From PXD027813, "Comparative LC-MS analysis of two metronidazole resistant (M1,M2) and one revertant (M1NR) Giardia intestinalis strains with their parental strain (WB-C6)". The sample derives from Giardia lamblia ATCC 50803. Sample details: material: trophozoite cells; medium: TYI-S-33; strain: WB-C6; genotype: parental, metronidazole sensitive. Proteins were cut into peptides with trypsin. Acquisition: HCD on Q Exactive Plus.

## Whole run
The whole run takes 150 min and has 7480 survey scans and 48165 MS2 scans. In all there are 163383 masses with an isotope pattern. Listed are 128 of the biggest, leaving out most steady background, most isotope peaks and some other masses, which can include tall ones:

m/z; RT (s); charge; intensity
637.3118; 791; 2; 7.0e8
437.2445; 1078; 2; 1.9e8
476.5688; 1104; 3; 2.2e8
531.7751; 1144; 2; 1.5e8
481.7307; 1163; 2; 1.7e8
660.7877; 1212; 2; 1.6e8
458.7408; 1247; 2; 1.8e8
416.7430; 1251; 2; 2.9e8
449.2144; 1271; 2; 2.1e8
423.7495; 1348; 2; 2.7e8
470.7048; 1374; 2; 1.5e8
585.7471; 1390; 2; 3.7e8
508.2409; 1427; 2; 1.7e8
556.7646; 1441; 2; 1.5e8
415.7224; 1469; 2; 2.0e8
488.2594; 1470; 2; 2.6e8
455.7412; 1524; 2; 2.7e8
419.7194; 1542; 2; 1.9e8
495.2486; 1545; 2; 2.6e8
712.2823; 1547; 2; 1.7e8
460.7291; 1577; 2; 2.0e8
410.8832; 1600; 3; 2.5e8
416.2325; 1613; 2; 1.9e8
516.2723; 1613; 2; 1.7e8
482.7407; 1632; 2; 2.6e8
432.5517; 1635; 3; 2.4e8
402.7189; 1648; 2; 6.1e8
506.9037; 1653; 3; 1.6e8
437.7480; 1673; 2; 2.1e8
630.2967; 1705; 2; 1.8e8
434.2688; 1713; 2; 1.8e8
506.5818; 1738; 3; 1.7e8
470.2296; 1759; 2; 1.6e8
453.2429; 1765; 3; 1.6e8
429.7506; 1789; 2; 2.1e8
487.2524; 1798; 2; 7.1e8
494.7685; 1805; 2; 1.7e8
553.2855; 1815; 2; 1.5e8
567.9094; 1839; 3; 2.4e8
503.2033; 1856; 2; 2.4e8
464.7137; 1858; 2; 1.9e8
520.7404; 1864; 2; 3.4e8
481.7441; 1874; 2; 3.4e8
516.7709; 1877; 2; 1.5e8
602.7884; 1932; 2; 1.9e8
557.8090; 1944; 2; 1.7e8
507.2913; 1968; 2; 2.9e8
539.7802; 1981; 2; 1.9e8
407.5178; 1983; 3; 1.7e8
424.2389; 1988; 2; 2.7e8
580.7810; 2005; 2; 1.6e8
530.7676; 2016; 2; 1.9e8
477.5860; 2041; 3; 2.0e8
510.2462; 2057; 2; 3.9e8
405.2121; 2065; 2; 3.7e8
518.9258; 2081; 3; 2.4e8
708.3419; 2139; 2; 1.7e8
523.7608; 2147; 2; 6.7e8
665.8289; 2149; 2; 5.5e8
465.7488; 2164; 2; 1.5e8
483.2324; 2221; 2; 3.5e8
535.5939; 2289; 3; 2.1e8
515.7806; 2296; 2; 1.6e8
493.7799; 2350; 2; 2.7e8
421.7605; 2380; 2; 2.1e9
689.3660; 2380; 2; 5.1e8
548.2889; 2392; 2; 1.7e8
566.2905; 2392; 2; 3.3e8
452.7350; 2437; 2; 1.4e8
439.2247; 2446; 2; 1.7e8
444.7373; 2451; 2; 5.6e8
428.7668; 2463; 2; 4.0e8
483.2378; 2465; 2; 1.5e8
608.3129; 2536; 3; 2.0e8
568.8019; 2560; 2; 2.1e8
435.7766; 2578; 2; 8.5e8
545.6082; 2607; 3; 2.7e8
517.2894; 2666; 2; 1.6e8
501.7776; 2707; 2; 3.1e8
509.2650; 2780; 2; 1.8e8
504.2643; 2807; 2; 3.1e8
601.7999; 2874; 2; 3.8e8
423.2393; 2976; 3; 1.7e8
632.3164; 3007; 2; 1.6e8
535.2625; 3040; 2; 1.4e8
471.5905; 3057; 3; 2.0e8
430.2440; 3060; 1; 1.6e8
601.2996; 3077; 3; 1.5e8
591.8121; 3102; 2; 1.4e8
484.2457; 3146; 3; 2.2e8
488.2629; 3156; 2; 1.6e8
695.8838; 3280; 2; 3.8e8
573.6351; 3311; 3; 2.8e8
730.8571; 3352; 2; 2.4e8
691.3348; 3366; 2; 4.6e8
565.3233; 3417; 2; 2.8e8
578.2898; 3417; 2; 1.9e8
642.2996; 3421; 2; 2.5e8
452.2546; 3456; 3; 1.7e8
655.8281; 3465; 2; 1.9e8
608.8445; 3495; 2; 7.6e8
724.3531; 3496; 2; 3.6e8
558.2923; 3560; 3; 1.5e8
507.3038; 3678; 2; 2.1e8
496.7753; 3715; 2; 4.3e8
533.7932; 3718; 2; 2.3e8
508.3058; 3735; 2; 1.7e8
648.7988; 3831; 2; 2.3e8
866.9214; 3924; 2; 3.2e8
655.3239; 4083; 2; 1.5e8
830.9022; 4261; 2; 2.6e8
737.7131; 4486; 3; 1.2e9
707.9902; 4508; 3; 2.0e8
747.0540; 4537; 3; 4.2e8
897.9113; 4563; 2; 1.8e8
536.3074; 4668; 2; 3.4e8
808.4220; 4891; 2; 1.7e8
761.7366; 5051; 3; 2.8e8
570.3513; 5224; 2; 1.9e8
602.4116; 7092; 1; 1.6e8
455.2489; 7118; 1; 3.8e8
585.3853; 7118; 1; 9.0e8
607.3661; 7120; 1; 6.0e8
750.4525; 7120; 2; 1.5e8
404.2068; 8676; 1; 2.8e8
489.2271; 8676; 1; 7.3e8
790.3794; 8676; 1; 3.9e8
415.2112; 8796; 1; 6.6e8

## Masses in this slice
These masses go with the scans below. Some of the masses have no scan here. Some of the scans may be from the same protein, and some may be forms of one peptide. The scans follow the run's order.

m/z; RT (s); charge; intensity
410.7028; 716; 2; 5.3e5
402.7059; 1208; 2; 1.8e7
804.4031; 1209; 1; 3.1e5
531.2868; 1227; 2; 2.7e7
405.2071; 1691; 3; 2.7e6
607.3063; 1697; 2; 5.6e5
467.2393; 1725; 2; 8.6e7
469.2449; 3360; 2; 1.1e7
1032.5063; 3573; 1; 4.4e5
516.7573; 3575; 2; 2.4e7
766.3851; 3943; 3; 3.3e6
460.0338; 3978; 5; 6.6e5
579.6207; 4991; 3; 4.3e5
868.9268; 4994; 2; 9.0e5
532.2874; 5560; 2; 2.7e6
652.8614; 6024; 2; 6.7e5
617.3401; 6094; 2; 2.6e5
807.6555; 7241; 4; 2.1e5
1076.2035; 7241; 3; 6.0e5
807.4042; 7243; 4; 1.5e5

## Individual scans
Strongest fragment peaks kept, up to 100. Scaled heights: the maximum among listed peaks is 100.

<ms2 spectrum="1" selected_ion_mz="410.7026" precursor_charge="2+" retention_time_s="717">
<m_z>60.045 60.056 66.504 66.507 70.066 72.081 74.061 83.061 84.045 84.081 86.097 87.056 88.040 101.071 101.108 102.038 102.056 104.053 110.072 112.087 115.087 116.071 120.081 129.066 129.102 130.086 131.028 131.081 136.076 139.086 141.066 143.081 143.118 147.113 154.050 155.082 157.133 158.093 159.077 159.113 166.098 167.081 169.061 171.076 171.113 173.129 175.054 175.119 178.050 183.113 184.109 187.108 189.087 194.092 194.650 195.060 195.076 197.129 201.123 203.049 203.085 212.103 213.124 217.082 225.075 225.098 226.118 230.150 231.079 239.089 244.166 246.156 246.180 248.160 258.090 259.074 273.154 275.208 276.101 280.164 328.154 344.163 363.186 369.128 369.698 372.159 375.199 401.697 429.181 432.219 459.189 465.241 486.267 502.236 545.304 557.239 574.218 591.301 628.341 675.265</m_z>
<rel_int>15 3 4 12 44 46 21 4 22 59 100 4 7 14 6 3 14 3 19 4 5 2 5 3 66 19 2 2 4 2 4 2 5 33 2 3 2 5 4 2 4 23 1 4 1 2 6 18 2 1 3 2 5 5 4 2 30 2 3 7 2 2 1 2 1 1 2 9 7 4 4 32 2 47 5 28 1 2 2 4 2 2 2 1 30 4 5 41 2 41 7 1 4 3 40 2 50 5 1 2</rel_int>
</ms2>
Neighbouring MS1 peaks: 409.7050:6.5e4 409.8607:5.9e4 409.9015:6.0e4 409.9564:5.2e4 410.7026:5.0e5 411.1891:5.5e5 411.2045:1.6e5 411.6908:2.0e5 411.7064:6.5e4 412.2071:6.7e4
Assignment: QM[Oxidation]LGEAR
Match confidence: 99%
Other contenders: n/a
Ion assignments: 84.045 -> Imm-E-H2O, 86.097 -> Imm-L/I, 101.071 -> a1, 102.056 -> Imm-E, 104.053 -> Imm-M, 112.087 -> Imm-R-NH3, 158.093 -> y1-NH3, 175.119 -> y1, 212.103 -> b2-CH4SO, 246.156 -> y2, 258.090 -> b2-H2O, 259.074 -> b2-NH3, 273.154 -> y5++, 276.101 -> b2, 372.159 -> b3-NH3, 375.199 -> y3, 401.697 -> precursor-H2O++, 429.181 -> b4-NH3, 432.219 -> y4, 545.304 -> y5, 557.239 -> b5-H2O, 628.341 -> y6-CH4SO

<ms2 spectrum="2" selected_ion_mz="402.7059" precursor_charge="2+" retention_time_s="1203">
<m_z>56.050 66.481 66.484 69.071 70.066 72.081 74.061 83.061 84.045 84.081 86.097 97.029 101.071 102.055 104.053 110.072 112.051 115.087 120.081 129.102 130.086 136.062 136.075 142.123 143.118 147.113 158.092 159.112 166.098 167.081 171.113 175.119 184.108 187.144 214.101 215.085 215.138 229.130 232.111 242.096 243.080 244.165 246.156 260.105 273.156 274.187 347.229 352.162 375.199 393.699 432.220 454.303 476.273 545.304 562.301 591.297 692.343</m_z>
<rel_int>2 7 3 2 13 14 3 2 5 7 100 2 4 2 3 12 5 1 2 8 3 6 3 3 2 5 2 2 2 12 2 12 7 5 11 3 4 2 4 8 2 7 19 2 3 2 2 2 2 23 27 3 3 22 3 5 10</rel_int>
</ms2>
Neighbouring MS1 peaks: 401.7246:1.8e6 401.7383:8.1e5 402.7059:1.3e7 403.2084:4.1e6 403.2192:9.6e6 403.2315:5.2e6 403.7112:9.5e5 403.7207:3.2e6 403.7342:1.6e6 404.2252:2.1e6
Compared with scan 1, this peptide measures about 15.99 Da lighter. Shared peaks include that scan's y1, y2, y3, y4, y5 and y5++. Moved by the same mass: scan 1's b2 to 260.105.
Assignment: QMLGEAR
Match confidence: 99%
Other contenders: n/a
Ion assignments: 84.045 -> Imm-E-H2O, 86.097 -> Imm-L/I, 101.071 -> a1, 102.055 -> Imm-E, 104.053 -> Imm-M, 143.118 -> internal LG-CO, 158.092 -> y1-NH3, 171.113 -> internal LG, 175.119 -> y1, 229.130 -> y2-NH3, 232.111 -> a2, 242.096 -> b2-H2O, 243.080 -> b2-NH3, 246.156 -> y2, 260.105 -> b2, 273.156 -> y5++, 375.199 -> y3, 393.699 -> precursor-H2O++, 432.220 -> y4, 545.304 -> y5

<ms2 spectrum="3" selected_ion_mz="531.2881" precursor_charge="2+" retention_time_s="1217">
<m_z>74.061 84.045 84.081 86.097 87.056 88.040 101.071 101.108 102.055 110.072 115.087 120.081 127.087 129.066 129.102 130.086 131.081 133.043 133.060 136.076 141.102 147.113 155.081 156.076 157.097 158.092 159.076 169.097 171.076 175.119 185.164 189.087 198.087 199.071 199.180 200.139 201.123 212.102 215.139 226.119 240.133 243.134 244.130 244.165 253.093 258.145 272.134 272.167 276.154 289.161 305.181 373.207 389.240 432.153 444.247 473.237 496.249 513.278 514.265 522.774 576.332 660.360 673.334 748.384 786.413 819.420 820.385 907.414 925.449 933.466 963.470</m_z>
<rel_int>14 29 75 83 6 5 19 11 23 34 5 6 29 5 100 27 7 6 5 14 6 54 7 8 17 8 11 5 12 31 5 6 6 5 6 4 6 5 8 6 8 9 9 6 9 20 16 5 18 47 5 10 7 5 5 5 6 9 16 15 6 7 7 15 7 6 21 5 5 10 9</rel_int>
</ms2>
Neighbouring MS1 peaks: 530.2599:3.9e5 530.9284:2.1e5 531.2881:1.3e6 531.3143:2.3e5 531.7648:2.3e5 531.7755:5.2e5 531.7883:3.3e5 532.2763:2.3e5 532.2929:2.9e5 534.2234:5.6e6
Assignment: KLC[Carbamidomethyl]EAALEK
Match confidence: 50%
Other contenders: KLC[Carbamidomethyl]EAAIEK [50%]
These differ only by I and L, which have the same mass.
Ion assignments (best match): 84.045 -> Imm-E-H2O, 84.081 -> Imm-K-NH3, 86.097 -> Imm-L/I, 101.108 -> a1, 102.055 -> Imm-E, 129.102 -> y1-H2O, 130.086 -> y1-NH3, 133.043 -> Imm-C(cam), 147.113 -> y1, 258.145 -> y2-H2O, 276.154 -> y2, 389.240 -> y3, 432.153 -> internal C[Carbamidomethyl]EAA, 522.774 -> precursor-NH3++, 660.360 -> y6, 673.334 -> b6, 786.413 -> b7, 820.385 -> y7, 933.466 -> y8

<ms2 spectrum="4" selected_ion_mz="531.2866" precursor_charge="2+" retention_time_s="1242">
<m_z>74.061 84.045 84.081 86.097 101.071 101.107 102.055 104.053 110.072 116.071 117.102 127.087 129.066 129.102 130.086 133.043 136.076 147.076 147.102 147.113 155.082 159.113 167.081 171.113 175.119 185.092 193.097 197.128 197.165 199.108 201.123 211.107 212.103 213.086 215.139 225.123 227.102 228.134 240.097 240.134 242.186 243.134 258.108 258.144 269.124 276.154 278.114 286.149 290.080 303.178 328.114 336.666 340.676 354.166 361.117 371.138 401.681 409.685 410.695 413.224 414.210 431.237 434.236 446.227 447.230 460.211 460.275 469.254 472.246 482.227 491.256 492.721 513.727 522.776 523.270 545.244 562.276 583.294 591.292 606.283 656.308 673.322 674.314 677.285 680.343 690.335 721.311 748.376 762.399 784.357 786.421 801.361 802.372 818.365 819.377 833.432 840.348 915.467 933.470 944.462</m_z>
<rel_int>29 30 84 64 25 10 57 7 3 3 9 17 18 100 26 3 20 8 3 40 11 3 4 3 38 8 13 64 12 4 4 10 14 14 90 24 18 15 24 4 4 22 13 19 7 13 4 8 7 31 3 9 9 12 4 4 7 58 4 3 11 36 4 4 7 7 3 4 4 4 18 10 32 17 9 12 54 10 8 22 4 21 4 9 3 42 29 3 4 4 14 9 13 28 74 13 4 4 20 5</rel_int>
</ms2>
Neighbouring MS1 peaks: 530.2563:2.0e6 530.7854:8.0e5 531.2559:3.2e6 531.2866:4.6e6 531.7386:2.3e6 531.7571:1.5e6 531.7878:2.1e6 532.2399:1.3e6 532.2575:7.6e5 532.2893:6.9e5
Assignment: KLC[Carbamidomethyl]EAALEK
Match confidence: 50%
Other contenders: KLC[Carbamidomethyl]EAAIEK [50%]
These differ only by I and L, which have the same mass.
Ion assignments (best match): 84.045 -> Imm-E-H2O, 84.081 -> Imm-K-NH3, 86.097 -> Imm-L/I, 101.107 -> a1, 102.055 -> Imm-E, 129.102 -> y1-H2O, 130.086 -> y1-NH3, 133.043 -> Imm-C(cam), 147.113 -> y1, 242.186 -> b2, 258.144 -> y2-H2O, 276.154 -> y2, 410.695 -> y7++, 460.275 -> y4, 522.776 -> precursor-NH3++, 656.308 -> b6-NH3, 673.322 -> b6, 786.421 -> b7, 802.372 -> y7-H2O, 915.467 -> b8, 933.470 -> y8

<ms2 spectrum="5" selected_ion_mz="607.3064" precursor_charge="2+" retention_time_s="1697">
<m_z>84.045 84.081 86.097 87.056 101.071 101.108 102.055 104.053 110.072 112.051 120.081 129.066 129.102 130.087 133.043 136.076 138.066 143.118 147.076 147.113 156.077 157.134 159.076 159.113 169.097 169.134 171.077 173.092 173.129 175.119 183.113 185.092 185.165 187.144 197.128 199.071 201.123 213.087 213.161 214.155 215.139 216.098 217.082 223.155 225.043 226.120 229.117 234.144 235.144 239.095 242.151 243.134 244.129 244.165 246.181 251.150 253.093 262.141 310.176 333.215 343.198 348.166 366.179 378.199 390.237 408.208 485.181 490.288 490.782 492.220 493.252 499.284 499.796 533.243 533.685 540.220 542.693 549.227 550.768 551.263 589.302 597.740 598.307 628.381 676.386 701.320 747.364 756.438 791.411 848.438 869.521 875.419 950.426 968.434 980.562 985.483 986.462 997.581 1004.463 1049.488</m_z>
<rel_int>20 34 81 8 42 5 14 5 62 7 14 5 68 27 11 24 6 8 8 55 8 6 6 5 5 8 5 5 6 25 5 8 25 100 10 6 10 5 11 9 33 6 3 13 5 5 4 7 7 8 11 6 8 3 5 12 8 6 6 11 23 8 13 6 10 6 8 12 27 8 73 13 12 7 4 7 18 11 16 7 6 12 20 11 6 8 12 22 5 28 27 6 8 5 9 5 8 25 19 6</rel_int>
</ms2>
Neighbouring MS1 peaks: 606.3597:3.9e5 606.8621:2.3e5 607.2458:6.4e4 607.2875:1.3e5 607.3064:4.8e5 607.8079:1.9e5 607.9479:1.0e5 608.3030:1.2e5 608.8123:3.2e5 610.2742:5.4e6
Assignment: LDHGDTLESVK
Match confidence: 99%
Other contenders: n/a
Ion assignments: 84.045 -> Imm-E-H2O, 84.081 -> Imm-K-NH3, 86.097 -> Imm-L/I, 101.108 -> Imm-K, 102.055 -> Imm-E, 110.072 -> Imm-H, 129.102 -> y1-H2O, 130.087 -> y1-NH3, 147.113 -> y1, 201.123 -> a2, 229.117 -> b2, 246.181 -> y2, 333.215 -> y3, 348.166 -> b3-H2O, 366.179 -> b3, 493.252 -> y9++, 550.768 -> y10++, 598.307 -> precursor-H2O++, 676.386 -> y6, 791.411 -> y7, 848.438 -> y8, 950.426 -> b9-H2O, 968.434 -> b9, 985.483 -> y9, 1049.488 -> b10-H2O

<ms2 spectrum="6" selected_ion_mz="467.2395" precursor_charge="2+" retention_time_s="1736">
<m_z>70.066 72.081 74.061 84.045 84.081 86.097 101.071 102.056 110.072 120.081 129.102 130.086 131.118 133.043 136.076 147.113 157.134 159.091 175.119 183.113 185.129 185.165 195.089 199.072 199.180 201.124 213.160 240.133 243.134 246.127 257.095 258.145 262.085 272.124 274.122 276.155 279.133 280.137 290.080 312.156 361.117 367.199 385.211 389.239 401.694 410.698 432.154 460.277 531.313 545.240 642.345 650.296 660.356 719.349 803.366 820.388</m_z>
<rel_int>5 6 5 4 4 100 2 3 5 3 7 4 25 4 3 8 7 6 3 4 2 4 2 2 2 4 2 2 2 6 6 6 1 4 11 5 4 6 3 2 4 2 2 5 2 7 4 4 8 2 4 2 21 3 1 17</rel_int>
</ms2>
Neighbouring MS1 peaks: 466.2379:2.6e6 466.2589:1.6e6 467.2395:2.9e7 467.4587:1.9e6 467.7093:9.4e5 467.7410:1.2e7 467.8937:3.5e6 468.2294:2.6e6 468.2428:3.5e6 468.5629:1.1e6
Assignment: LC[Carbamidomethyl]EAALEK
Match confidence: 50%
Other contenders: LC[Carbamidomethyl]EAAIEK [50%]
These differ only by I and L, which have the same mass.
Ion assignments (best match): 84.045 -> Imm-E-H2O, 84.081 -> Imm-K-NH3, 86.097 -> Imm-L/I, 102.056 -> Imm-E, 129.102 -> y1-H2O, 130.086 -> y1-NH3, 133.043 -> Imm-C(cam), 147.113 -> y1, 157.134 -> internal AL-CO, 185.129 -> internal AL, 243.134 -> internal LE, 246.127 -> a2, 258.145 -> y2-H2O, 262.085 -> internal C[Carbamidomethyl]E-CO, 272.124 -> internal EAA, 274.122 -> b2, 276.155 -> y2, 290.080 -> internal C[Carbamidomethyl]E, 361.117 -> internal C[Carbamidomethyl]EA, 385.211 -> internal EAAL, 389.239 -> y3, 401.694 -> y7-H2O++, 410.698 -> y7++, 432.154 -> internal C[Carbamidomethyl]EAA, 460.277 -> y4, 531.313 -> y5, 545.240 -> b5, 642.345 -> y6-H2O, 660.356 -> y6, 803.366 -> y7-NH3, 820.388 -> y7

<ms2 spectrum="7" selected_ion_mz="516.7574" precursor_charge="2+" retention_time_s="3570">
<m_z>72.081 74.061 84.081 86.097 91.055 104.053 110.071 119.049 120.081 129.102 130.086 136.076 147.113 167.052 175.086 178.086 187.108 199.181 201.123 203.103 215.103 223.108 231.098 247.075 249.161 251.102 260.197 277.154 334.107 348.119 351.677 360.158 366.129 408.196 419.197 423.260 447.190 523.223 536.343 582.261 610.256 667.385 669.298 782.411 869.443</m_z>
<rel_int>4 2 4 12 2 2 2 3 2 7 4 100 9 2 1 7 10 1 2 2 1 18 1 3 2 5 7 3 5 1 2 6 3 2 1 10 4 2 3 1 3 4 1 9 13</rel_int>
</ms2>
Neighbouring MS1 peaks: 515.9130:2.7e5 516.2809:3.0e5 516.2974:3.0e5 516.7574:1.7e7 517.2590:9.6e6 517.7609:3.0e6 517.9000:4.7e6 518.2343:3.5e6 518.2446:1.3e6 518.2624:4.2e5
Assignment: YSDMIYLK
Match confidence: 99%
Other contenders: n/a
Ion assignments: 84.081 -> Imm-K-NH3, 86.097 -> Imm-L/I, 104.053 -> Imm-M, 129.102 -> y1-H2O, 130.086 -> y1-NH3, 136.076 -> Imm-Y, 147.113 -> y1, 223.108 -> a2, 247.075 -> internal DM, 249.161 -> internal IY-CO, 251.102 -> b2, 260.197 -> y2, 277.154 -> internal IY, 334.107 -> internal SDM, 348.119 -> b3-H2O, 360.158 -> internal DMI, 366.129 -> b3, 408.196 -> internal MIY, 423.260 -> y3, 447.190 -> internal SDMI, 523.223 -> internal DMIY, 536.343 -> y4, 582.261 -> a5, 610.256 -> b5, 667.385 -> y5, 782.411 -> y6, 869.443 -> y7

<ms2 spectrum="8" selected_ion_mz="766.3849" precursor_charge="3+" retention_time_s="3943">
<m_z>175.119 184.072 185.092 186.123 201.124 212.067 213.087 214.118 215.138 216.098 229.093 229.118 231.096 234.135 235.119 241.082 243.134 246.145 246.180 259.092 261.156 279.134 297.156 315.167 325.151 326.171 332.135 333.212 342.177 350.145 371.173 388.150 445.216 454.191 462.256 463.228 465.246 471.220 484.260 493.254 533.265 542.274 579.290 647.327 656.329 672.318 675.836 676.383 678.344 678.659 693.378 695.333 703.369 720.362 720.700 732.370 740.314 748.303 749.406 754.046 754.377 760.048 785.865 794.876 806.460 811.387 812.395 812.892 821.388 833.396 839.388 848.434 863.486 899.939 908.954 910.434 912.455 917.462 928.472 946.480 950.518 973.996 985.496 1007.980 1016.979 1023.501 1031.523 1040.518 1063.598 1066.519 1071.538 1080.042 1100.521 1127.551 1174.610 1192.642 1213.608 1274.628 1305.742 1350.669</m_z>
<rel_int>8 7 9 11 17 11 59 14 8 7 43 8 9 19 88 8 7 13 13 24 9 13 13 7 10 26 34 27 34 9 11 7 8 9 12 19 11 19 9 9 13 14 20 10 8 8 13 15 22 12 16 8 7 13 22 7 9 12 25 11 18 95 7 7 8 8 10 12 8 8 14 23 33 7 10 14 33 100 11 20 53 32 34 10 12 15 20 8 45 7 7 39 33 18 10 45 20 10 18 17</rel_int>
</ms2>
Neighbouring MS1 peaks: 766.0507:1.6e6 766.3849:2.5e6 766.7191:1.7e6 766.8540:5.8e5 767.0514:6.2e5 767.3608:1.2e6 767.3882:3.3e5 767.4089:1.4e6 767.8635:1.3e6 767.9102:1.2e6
Assignment: HPDIPIC[Carbamidomethyl]IHLDHGDTLESVK via the M+1 peak
Match confidence: 99%
Other contenders: n/a
Ion assignments: 185.092 -> internal PD-CO, 201.124 -> internal DI-CO, 213.087 -> internal PD, 215.138 -> internal TL, 229.118 -> internal DI, 235.119 -> b2, 243.134 -> internal LE, 246.180 -> y2, 326.171 -> internal PDI, 332.135 -> b3-H2O, 333.212 -> y3, 350.145 -> b3, 371.173 -> internal PIC[Carbamidomethyl], 445.216 -> b4-H2O, 462.256 -> y4, 463.228 -> b4, 484.260 -> internal IPIC[Carbamidomethyl], 493.254 -> y9++, 533.265 -> b9-H2O++, 542.274 -> b9++, 647.327 -> b11-H2O++, 656.329 -> b11++, 675.836 -> y12++, 676.383 -> y6, 720.362 -> y19+++, 720.700 -> y19+++ isotope, 732.370 -> y13++, 760.048 -> precursor-H2O+++, 812.395 -> y14++, 812.892 -> y14++ isotope, 833.396 -> b7, 848.434 -> y8, 908.954 -> b16-H2O++, 917.462 -> y16++, 928.472 -> b8-H2O, 946.480 -> b8, 973.996 -> y17++, 985.496 -> y9, 1016.979 -> b18-H2O++, 1031.523 -> y18++, 1066.519 -> b19-H2O++, 1071.538 -> y19-NH3++, 1080.042 -> y19++, 1100.521 -> y10, 1213.608 -> y11, 1350.669 -> y12

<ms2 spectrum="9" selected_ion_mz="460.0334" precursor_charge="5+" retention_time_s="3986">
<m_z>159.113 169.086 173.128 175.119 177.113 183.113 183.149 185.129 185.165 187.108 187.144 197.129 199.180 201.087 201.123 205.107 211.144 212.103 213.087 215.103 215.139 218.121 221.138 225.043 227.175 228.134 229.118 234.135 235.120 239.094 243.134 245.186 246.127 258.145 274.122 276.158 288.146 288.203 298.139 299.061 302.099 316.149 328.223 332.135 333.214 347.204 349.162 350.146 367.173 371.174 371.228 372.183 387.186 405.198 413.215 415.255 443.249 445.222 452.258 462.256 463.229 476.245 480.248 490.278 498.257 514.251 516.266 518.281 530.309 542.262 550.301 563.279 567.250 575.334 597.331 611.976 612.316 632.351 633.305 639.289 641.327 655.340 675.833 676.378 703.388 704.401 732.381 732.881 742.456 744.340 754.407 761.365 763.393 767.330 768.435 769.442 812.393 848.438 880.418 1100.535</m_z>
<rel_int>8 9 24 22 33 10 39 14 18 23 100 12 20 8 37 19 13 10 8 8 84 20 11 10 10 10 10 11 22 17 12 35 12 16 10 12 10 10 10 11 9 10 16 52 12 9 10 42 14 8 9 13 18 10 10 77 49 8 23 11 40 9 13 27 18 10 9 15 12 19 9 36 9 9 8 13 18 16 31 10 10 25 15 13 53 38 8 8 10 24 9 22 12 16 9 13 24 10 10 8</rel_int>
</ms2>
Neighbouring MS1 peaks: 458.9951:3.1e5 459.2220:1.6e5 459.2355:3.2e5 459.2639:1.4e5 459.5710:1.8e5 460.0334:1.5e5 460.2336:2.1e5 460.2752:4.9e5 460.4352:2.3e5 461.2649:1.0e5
Against scan 5, this peptide measures about 1082.53 Da heavier. Shared peaks include that scan's y3, y6 and y8.
Assignment: HPDIPIC[Carbamidomethyl]IHLDHGDTLESVK
Match confidence: 99%
Other contenders: n/a
Ion assignments: 235.120 -> b2, 332.135 -> b3-H2O, 333.214 -> y3, 350.146 -> b3, 413.215 -> y18^5, 445.222 -> b4-H2O, 462.256 -> y4, 463.229 -> b4, 542.262 -> b5-H2O, 575.334 -> y5, 611.976 -> y16+++, 612.316 -> y16+++ isotope, 675.833 -> y12++, 676.378 -> y6, 732.381 -> y13++, 732.881 -> y13++ isotope, 812.393 -> y14++, 848.438 -> y8, 1100.535 -> y10

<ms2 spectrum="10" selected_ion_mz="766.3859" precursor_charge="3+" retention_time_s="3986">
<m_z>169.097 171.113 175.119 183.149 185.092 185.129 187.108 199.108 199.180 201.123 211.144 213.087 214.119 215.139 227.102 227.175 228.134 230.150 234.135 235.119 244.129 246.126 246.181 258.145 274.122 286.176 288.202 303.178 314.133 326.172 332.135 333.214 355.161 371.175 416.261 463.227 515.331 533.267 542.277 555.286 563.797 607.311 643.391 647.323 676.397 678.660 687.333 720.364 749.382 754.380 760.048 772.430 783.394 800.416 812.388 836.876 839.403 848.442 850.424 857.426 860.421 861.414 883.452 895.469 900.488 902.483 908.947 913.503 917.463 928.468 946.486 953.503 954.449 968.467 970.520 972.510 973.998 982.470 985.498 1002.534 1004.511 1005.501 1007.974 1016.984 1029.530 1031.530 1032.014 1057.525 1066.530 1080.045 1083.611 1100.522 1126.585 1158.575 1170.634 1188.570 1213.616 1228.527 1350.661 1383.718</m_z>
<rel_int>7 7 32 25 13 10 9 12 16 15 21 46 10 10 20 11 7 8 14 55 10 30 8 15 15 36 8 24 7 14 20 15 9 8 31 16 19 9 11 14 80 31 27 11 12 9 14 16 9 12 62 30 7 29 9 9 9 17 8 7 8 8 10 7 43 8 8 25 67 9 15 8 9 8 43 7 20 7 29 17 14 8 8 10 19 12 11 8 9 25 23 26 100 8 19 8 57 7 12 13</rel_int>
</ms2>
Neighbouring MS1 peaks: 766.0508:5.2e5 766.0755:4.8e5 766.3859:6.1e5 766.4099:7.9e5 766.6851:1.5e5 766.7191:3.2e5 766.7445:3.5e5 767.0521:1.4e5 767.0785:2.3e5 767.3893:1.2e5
Assignment: HPDIPIC[Carbamidomethyl]IHLDHGDTLESVK via the M+1 peak
Match confidence: 99%
Other contenders: n/a
Ion assignments: 235.119 -> b2, 246.181 -> y2, 326.172 -> internal PDI, 332.135 -> b3-H2O, 333.214 -> y3, 371.175 -> internal PIC[Carbamidomethyl], 463.227 -> b4, 533.267 -> b9-H2O++, 542.277 -> b9++, 607.311 -> y11++, 647.323 -> b11-H2O++, 676.397 -> y6, 720.364 -> y19+++, 760.048 -> precursor-H2O+++, 812.388 -> y14++, 848.442 -> y8, 860.421 -> y15-NH3++, 861.414 -> b15++, 908.947 -> b16-H2O++, 917.463 -> y16++, 928.468 -> b8-H2O, 946.486 -> b8, 968.467 -> y9-NH3, 973.998 -> y17++, 982.470 -> b17++, 985.498 -> y9, 1016.984 -> b18-H2O++, 1031.530 -> y18++, 1066.530 -> b19-H2O++, 1080.045 -> y19++, 1100.522 -> y10, 1213.616 -> y11, 1350.661 -> y12

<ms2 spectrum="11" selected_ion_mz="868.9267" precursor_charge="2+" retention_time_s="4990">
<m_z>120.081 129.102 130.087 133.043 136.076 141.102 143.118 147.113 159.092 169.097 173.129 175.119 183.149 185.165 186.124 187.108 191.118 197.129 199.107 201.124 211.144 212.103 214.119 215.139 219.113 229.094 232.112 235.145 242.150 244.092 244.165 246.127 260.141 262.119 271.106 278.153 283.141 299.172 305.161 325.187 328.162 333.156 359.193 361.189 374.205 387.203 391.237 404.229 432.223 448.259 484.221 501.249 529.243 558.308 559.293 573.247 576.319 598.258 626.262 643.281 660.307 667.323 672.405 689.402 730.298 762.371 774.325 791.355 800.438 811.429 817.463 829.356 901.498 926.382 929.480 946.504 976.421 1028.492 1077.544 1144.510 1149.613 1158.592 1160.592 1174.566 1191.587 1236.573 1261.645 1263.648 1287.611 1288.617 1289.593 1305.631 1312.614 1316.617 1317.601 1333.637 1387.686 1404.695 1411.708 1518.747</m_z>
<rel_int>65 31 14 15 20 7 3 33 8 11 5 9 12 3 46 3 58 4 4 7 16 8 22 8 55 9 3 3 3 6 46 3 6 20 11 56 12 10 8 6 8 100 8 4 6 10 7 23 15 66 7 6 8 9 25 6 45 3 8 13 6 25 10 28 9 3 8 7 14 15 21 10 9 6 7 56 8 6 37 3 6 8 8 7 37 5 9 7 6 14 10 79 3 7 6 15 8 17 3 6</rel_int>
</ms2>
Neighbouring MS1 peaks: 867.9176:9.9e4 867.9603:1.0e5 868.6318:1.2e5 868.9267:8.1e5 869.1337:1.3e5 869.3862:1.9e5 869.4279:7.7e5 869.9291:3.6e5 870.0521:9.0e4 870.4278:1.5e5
Assignment: AFNVNNMEQIQGIMK
Match confidence: 99%
Other contenders: n/a
Ion assignments: 120.081 -> Imm-F, 129.102 -> y1-H2O, 130.087 -> y1-NH3, 147.113 -> y1, 186.124 -> internal NV-CO, 191.118 -> a2, 214.119 -> internal NV, 219.113 -> b2, 229.094 -> internal NN, 242.150 -> internal QI, 260.141 -> y2-H2O, 262.119 -> internal FN, 278.153 -> y2, 299.172 -> internal IQG, 305.161 -> a3, 328.162 -> internal NVN, 333.156 -> b3, 361.189 -> internal FNV, 391.237 -> y3, 404.229 -> a4, 432.223 -> b4, 448.259 -> y4, 529.243 -> b5-NH3, 559.293 -> y5-NH3, 576.319 -> y5, 643.281 -> b6-NH3, 660.307 -> b6, 689.402 -> y6, 774.325 -> b7-NH3, 791.355 -> b7, 800.438 -> y7-NH3, 817.463 -> y7, 929.480 -> y8-NH3, 946.504 -> y8, 1077.544 -> y9, 1144.510 -> b10-NH3, 1174.566 -> y10-NH3, 1191.587 -> y10, 1287.611 -> y11-H2O, 1289.593 -> b11, 1305.631 -> y11, 1404.695 -> y12, 1518.747 -> y13

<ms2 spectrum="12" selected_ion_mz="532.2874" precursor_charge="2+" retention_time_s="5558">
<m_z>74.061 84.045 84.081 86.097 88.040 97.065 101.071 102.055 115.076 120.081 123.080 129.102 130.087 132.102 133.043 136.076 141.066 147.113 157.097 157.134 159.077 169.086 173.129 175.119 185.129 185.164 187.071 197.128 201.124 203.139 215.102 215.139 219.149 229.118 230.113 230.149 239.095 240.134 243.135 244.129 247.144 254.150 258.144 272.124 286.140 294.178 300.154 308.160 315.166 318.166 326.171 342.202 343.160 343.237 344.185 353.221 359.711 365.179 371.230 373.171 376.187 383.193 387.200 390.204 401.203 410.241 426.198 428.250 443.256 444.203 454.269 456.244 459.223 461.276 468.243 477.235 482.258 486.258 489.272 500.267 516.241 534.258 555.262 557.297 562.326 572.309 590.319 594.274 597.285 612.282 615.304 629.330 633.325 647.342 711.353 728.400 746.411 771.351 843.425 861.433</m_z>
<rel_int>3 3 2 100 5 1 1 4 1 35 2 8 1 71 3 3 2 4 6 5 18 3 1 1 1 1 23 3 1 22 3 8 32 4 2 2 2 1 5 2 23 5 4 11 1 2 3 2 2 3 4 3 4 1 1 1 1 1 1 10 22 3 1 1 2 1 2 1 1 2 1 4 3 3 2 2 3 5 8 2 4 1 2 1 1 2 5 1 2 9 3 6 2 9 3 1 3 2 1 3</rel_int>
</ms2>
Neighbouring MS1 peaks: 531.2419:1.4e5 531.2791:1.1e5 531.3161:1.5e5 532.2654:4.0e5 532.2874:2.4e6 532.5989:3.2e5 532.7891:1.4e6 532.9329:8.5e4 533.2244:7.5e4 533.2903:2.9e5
Assignment: FVELTGVDAL
Match confidence: 99%
Other contenders: n/a
Ion assignments: 74.061 -> Imm-T, 84.045 -> Imm-E-H2O, 86.097 -> Imm-L/I, 88.040 -> Imm-D, 102.055 -> Imm-E, 120.081 -> Imm-F, 129.102 -> internal GV-CO, 132.102 -> y1, 141.066 -> internal TG-H2O, 157.097 -> internal GV, 159.077 -> internal TG, 185.129 -> y2-H2O, 187.071 -> internal DA, 197.128 -> internal LT-H2O, 201.124 -> internal VE-CO, 203.139 -> y2, 215.102 -> internal VD, 215.139 -> internal LT, 219.149 -> a2, 229.118 -> internal VE, 240.134 -> internal TGV-H2O, 243.135 -> internal EL, 247.144 -> b2, 258.144 -> internal TGV, 272.124 -> internal GVD, 286.140 -> internal VDA, 300.154 -> y3-H2O, 318.166 -> y3, 326.171 -> internal ELT-H2O, 342.202 -> internal VEL, 343.160 -> internal GVDA, 344.185 -> internal ELT, 371.230 -> internal LTGV, 373.171 -> internal TGVD, 376.187 -> b3, 401.203 -> internal ELTG, 456.244 -> y5-H2O, 461.276 -> a4, 489.272 -> b4, 557.297 -> y6-H2O, 562.326 -> a5, 572.309 -> b5-H2O, 590.319 -> b5, 629.330 -> b6-H2O, 647.342 -> b6, 728.400 -> b7-H2O, 746.411 -> b7, 843.425 -> b8-H2O, 861.433 -> b8

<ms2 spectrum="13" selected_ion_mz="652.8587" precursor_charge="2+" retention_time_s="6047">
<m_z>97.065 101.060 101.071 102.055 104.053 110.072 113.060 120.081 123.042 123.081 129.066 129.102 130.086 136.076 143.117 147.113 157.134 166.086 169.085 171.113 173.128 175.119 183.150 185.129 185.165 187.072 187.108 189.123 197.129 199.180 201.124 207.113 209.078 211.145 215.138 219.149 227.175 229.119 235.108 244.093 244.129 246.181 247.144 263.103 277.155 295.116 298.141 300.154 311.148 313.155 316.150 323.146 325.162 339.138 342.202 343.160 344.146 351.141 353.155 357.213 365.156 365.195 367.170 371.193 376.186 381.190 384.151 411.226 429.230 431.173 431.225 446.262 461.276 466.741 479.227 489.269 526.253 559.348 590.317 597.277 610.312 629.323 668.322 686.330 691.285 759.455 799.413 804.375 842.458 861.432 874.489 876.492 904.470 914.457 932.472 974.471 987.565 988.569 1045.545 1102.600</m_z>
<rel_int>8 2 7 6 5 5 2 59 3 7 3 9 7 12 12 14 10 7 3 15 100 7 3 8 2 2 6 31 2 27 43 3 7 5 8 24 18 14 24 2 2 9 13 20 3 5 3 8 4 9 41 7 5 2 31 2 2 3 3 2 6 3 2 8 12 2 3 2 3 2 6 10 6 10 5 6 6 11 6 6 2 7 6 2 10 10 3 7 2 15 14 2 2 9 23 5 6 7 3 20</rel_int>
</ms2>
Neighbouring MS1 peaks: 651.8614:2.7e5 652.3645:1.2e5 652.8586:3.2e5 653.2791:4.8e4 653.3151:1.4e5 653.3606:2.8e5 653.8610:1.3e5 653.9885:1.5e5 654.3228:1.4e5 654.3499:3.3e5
Against scan 12, the neutral mass is about 241.14 Da heavier. Recurring here: scan 12's b2, b3, b4, b5 and b8.
Assignment: FVELTGVDALAVA
Match confidence: 99%
Other contenders: n/a
Ion assignments: 102.055 -> Imm-E, 120.081 -> Imm-F, 171.113 -> y2-H2O, 189.123 -> y2, 219.149 -> a2, 247.144 -> b2, 300.154 -> internal DAL, 342.202 -> internal VEL, 343.160 -> internal GVDA, 371.193 -> internal DALA, 376.186 -> b3, 461.276 -> a4, 489.269 -> b4, 590.317 -> b5, 629.323 -> b6-H2O, 861.432 -> b8, 904.470 -> a9, 914.457 -> b9-H2O, 932.472 -> b9, 1045.545 -> b10

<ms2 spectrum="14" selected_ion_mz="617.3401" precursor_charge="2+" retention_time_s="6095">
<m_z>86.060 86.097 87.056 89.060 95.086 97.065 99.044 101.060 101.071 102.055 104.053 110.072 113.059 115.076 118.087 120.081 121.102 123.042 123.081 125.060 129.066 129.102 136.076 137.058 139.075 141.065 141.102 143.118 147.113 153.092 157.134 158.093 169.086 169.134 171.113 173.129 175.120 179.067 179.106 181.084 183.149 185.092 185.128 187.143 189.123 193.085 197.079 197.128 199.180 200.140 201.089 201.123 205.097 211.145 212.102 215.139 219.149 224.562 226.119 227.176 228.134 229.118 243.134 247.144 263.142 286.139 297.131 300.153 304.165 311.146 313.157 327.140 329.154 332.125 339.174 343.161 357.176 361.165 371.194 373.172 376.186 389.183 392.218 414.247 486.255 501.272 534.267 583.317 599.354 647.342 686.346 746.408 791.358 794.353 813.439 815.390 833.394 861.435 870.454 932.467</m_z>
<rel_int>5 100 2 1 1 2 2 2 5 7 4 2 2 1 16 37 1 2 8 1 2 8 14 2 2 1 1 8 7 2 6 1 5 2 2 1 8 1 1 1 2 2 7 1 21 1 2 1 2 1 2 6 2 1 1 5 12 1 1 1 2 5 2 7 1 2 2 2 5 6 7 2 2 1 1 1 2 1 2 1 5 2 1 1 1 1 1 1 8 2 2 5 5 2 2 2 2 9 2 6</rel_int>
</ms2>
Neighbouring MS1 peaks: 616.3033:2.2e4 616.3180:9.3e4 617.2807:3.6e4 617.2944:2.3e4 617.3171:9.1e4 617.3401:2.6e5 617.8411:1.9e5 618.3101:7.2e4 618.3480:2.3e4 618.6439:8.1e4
Against scan 13, this peptide measures about 71.04 Da lighter. Shared peaks include scan 13's b2, b3, b8 and b9. Moved by the same mass: scan 13's y2 to 118.087 (y1 here).
Assignment: FVELTGVDALAV
Match confidence: 99%
Other contenders: n/a
Ion assignments: 86.097 -> Imm-L/I, 102.055 -> Imm-E, 118.087 -> y1, 120.081 -> Imm-F, 157.134 -> internal AL-CO, 171.113 -> y2-H2O, 185.128 -> internal AL, 187.143 -> internal LT-CO, 189.123 -> y2, 197.128 -> internal LT-H2O, 201.123 -> internal VE-CO, 215.139 -> internal LT, 219.149 -> a2, 229.118 -> internal VE, 243.134 -> internal EL, 247.144 -> b2, 286.139 -> internal VDA, 300.153 -> internal DAL, 343.161 -> internal GVDA, 371.194 -> internal DALA, 373.172 -> internal TGVD, 376.186 -> b3, 647.342 -> b6, 746.408 -> b7, 861.435 -> b8, 932.467 -> b9

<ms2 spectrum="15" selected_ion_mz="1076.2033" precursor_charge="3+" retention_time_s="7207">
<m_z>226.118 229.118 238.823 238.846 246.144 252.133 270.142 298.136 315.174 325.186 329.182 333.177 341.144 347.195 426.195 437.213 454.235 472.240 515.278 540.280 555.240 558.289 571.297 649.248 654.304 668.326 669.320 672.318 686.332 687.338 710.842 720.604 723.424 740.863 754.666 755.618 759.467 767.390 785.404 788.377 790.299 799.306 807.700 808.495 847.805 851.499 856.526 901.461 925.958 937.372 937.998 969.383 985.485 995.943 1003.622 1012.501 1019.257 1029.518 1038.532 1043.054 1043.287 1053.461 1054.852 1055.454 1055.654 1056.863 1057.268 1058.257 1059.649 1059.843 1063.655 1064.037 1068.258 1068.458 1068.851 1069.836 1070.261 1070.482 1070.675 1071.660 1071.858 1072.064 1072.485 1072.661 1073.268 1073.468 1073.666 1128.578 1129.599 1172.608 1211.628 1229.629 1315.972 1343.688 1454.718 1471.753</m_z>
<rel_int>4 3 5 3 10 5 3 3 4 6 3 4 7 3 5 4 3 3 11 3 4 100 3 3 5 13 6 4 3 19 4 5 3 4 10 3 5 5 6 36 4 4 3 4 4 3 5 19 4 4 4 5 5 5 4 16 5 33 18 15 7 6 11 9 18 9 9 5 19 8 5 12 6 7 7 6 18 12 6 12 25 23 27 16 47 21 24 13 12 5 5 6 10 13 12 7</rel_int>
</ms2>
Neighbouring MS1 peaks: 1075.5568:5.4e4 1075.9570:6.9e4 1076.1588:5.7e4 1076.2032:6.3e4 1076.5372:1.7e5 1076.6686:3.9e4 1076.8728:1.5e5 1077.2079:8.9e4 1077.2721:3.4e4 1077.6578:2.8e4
Assignment: GVSVEAELGTLGGIEEDVQNTVQLTEPQDAK
Match confidence: 90%
Other contenders: n/a
Ion assignments: 226.118 -> b3-H2O, 325.186 -> b4-H2O, 329.182 -> internal TVQ, 333.177 -> y3, 341.144 -> internal PQD, 454.235 -> b5-H2O, 472.240 -> b5, 540.280 -> y5-H2O, 558.289 -> y5, 654.304 -> b7-H2O, 669.320 -> y6-H2O, 672.318 -> b7, 687.338 -> y6, 767.390 -> b8-H2O, 785.404 -> b8, 788.377 -> y7, 901.461 -> y8, 1012.501 -> y9-NH3, 1029.518 -> y9, 1128.578 -> y10, 1211.628 -> y11-H2O, 1229.629 -> y11, 1343.688 -> y12, 1454.718 -> y13-NH3, 1471.753 -> y13

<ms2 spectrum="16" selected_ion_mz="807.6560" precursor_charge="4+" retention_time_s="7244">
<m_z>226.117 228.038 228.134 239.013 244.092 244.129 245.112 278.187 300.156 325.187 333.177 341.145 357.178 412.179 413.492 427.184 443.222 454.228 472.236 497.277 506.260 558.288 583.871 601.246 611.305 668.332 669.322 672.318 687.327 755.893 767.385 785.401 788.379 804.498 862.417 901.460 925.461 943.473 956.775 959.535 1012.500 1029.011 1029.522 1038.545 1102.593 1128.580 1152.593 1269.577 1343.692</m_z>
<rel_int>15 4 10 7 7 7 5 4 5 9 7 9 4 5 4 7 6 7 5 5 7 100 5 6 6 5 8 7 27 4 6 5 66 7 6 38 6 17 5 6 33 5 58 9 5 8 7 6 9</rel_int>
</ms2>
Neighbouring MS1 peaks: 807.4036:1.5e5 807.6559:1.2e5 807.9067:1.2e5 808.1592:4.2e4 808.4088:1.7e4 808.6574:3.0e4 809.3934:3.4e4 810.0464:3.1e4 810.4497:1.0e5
Assignment: GVSVEAELGTLGGIEEDVQNTVQLTEPQDAK via the M+1 peak
Match confidence: 90%
Other contenders: n/a
Ion assignments: 226.117 -> b3-H2O, 228.134 -> internal VQ, 244.092 -> internal QD, 244.129 -> b3, 300.156 -> internal VEA, 325.187 -> b4-H2O, 333.177 -> y3, 341.145 -> internal PQD, 357.178 -> internal GGIE, 412.179 -> internal PQDA, 443.222 -> y4-H2O, 454.228 -> b5-H2O, 472.236 -> b5, 506.260 -> y9-H2O++, 558.288 -> y5, 669.322 -> y6-H2O, 672.318 -> b7, 687.327 -> y6, 767.385 -> b8-H2O, 785.401 -> b8, 788.379 -> y7, 901.460 -> y8, 925.461 -> b10-H2O, 943.473 -> b10, 1012.500 -> y9-NH3, 1029.011 -> y18++, 1029.522 -> y9, 1038.545 -> b11-H2O, 1128.580 -> y10, 1152.593 -> b13-H2O, 1343.692 -> y12

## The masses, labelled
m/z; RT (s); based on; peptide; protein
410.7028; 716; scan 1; QM[Oxidation]LGEAR; fba
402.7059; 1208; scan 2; QMLGEAR; fba
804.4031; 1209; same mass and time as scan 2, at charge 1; QMLGEAR; fba
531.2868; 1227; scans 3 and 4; KLC[Carbamidomethyl]EAALEK (I or L uncertain); fba
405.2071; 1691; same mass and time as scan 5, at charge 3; LDHGDTLESVK; fba
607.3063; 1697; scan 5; LDHGDTLESVK; fba
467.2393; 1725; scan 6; LC[Carbamidomethyl]EAALEK (I or L uncertain); fba
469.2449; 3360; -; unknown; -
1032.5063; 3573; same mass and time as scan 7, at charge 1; YSDMIYLK; fba
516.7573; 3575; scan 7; YSDMIYLK; fba
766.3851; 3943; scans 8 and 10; HPDIPIC[Carbamidomethyl]IHLDHGDTLESVK via the M+1 peak; fba
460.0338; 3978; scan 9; HPDIPIC[Carbamidomethyl]IHLDHGDTLESVK; fba
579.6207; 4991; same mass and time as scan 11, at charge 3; AFNVNNMEQIQGIMK; fba
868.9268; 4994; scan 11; AFNVNNMEQIQGIMK; fba
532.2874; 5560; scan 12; FVELTGVDAL; fba
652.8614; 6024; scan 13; FVELTGVDALAVA; fba
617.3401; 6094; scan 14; FVELTGVDALAV; fba
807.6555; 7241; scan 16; GVSVEAELGTLGGIEEDVQNTVQLTEPQDAK via the M+1 peak; fba
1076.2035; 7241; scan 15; GVSVEAELGTLGGIEEDVQNTVQLTEPQDAK; fba
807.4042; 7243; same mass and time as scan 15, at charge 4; GVSVEAELGTLGGIEEDVQNTVQLTEPQDAK; fba

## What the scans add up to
- Scans 1, 2, 3, 4, 5, 6, 7, 8, 9, 10, 11, 12, 13, 14, 15 and 16: 11 peptides of Fructose-bisphosphate aldolase (fba, A8B2U2). These scans cover residues 8-14, 22-36, 56-92, 129-159 and 161-173 of its 323 residues.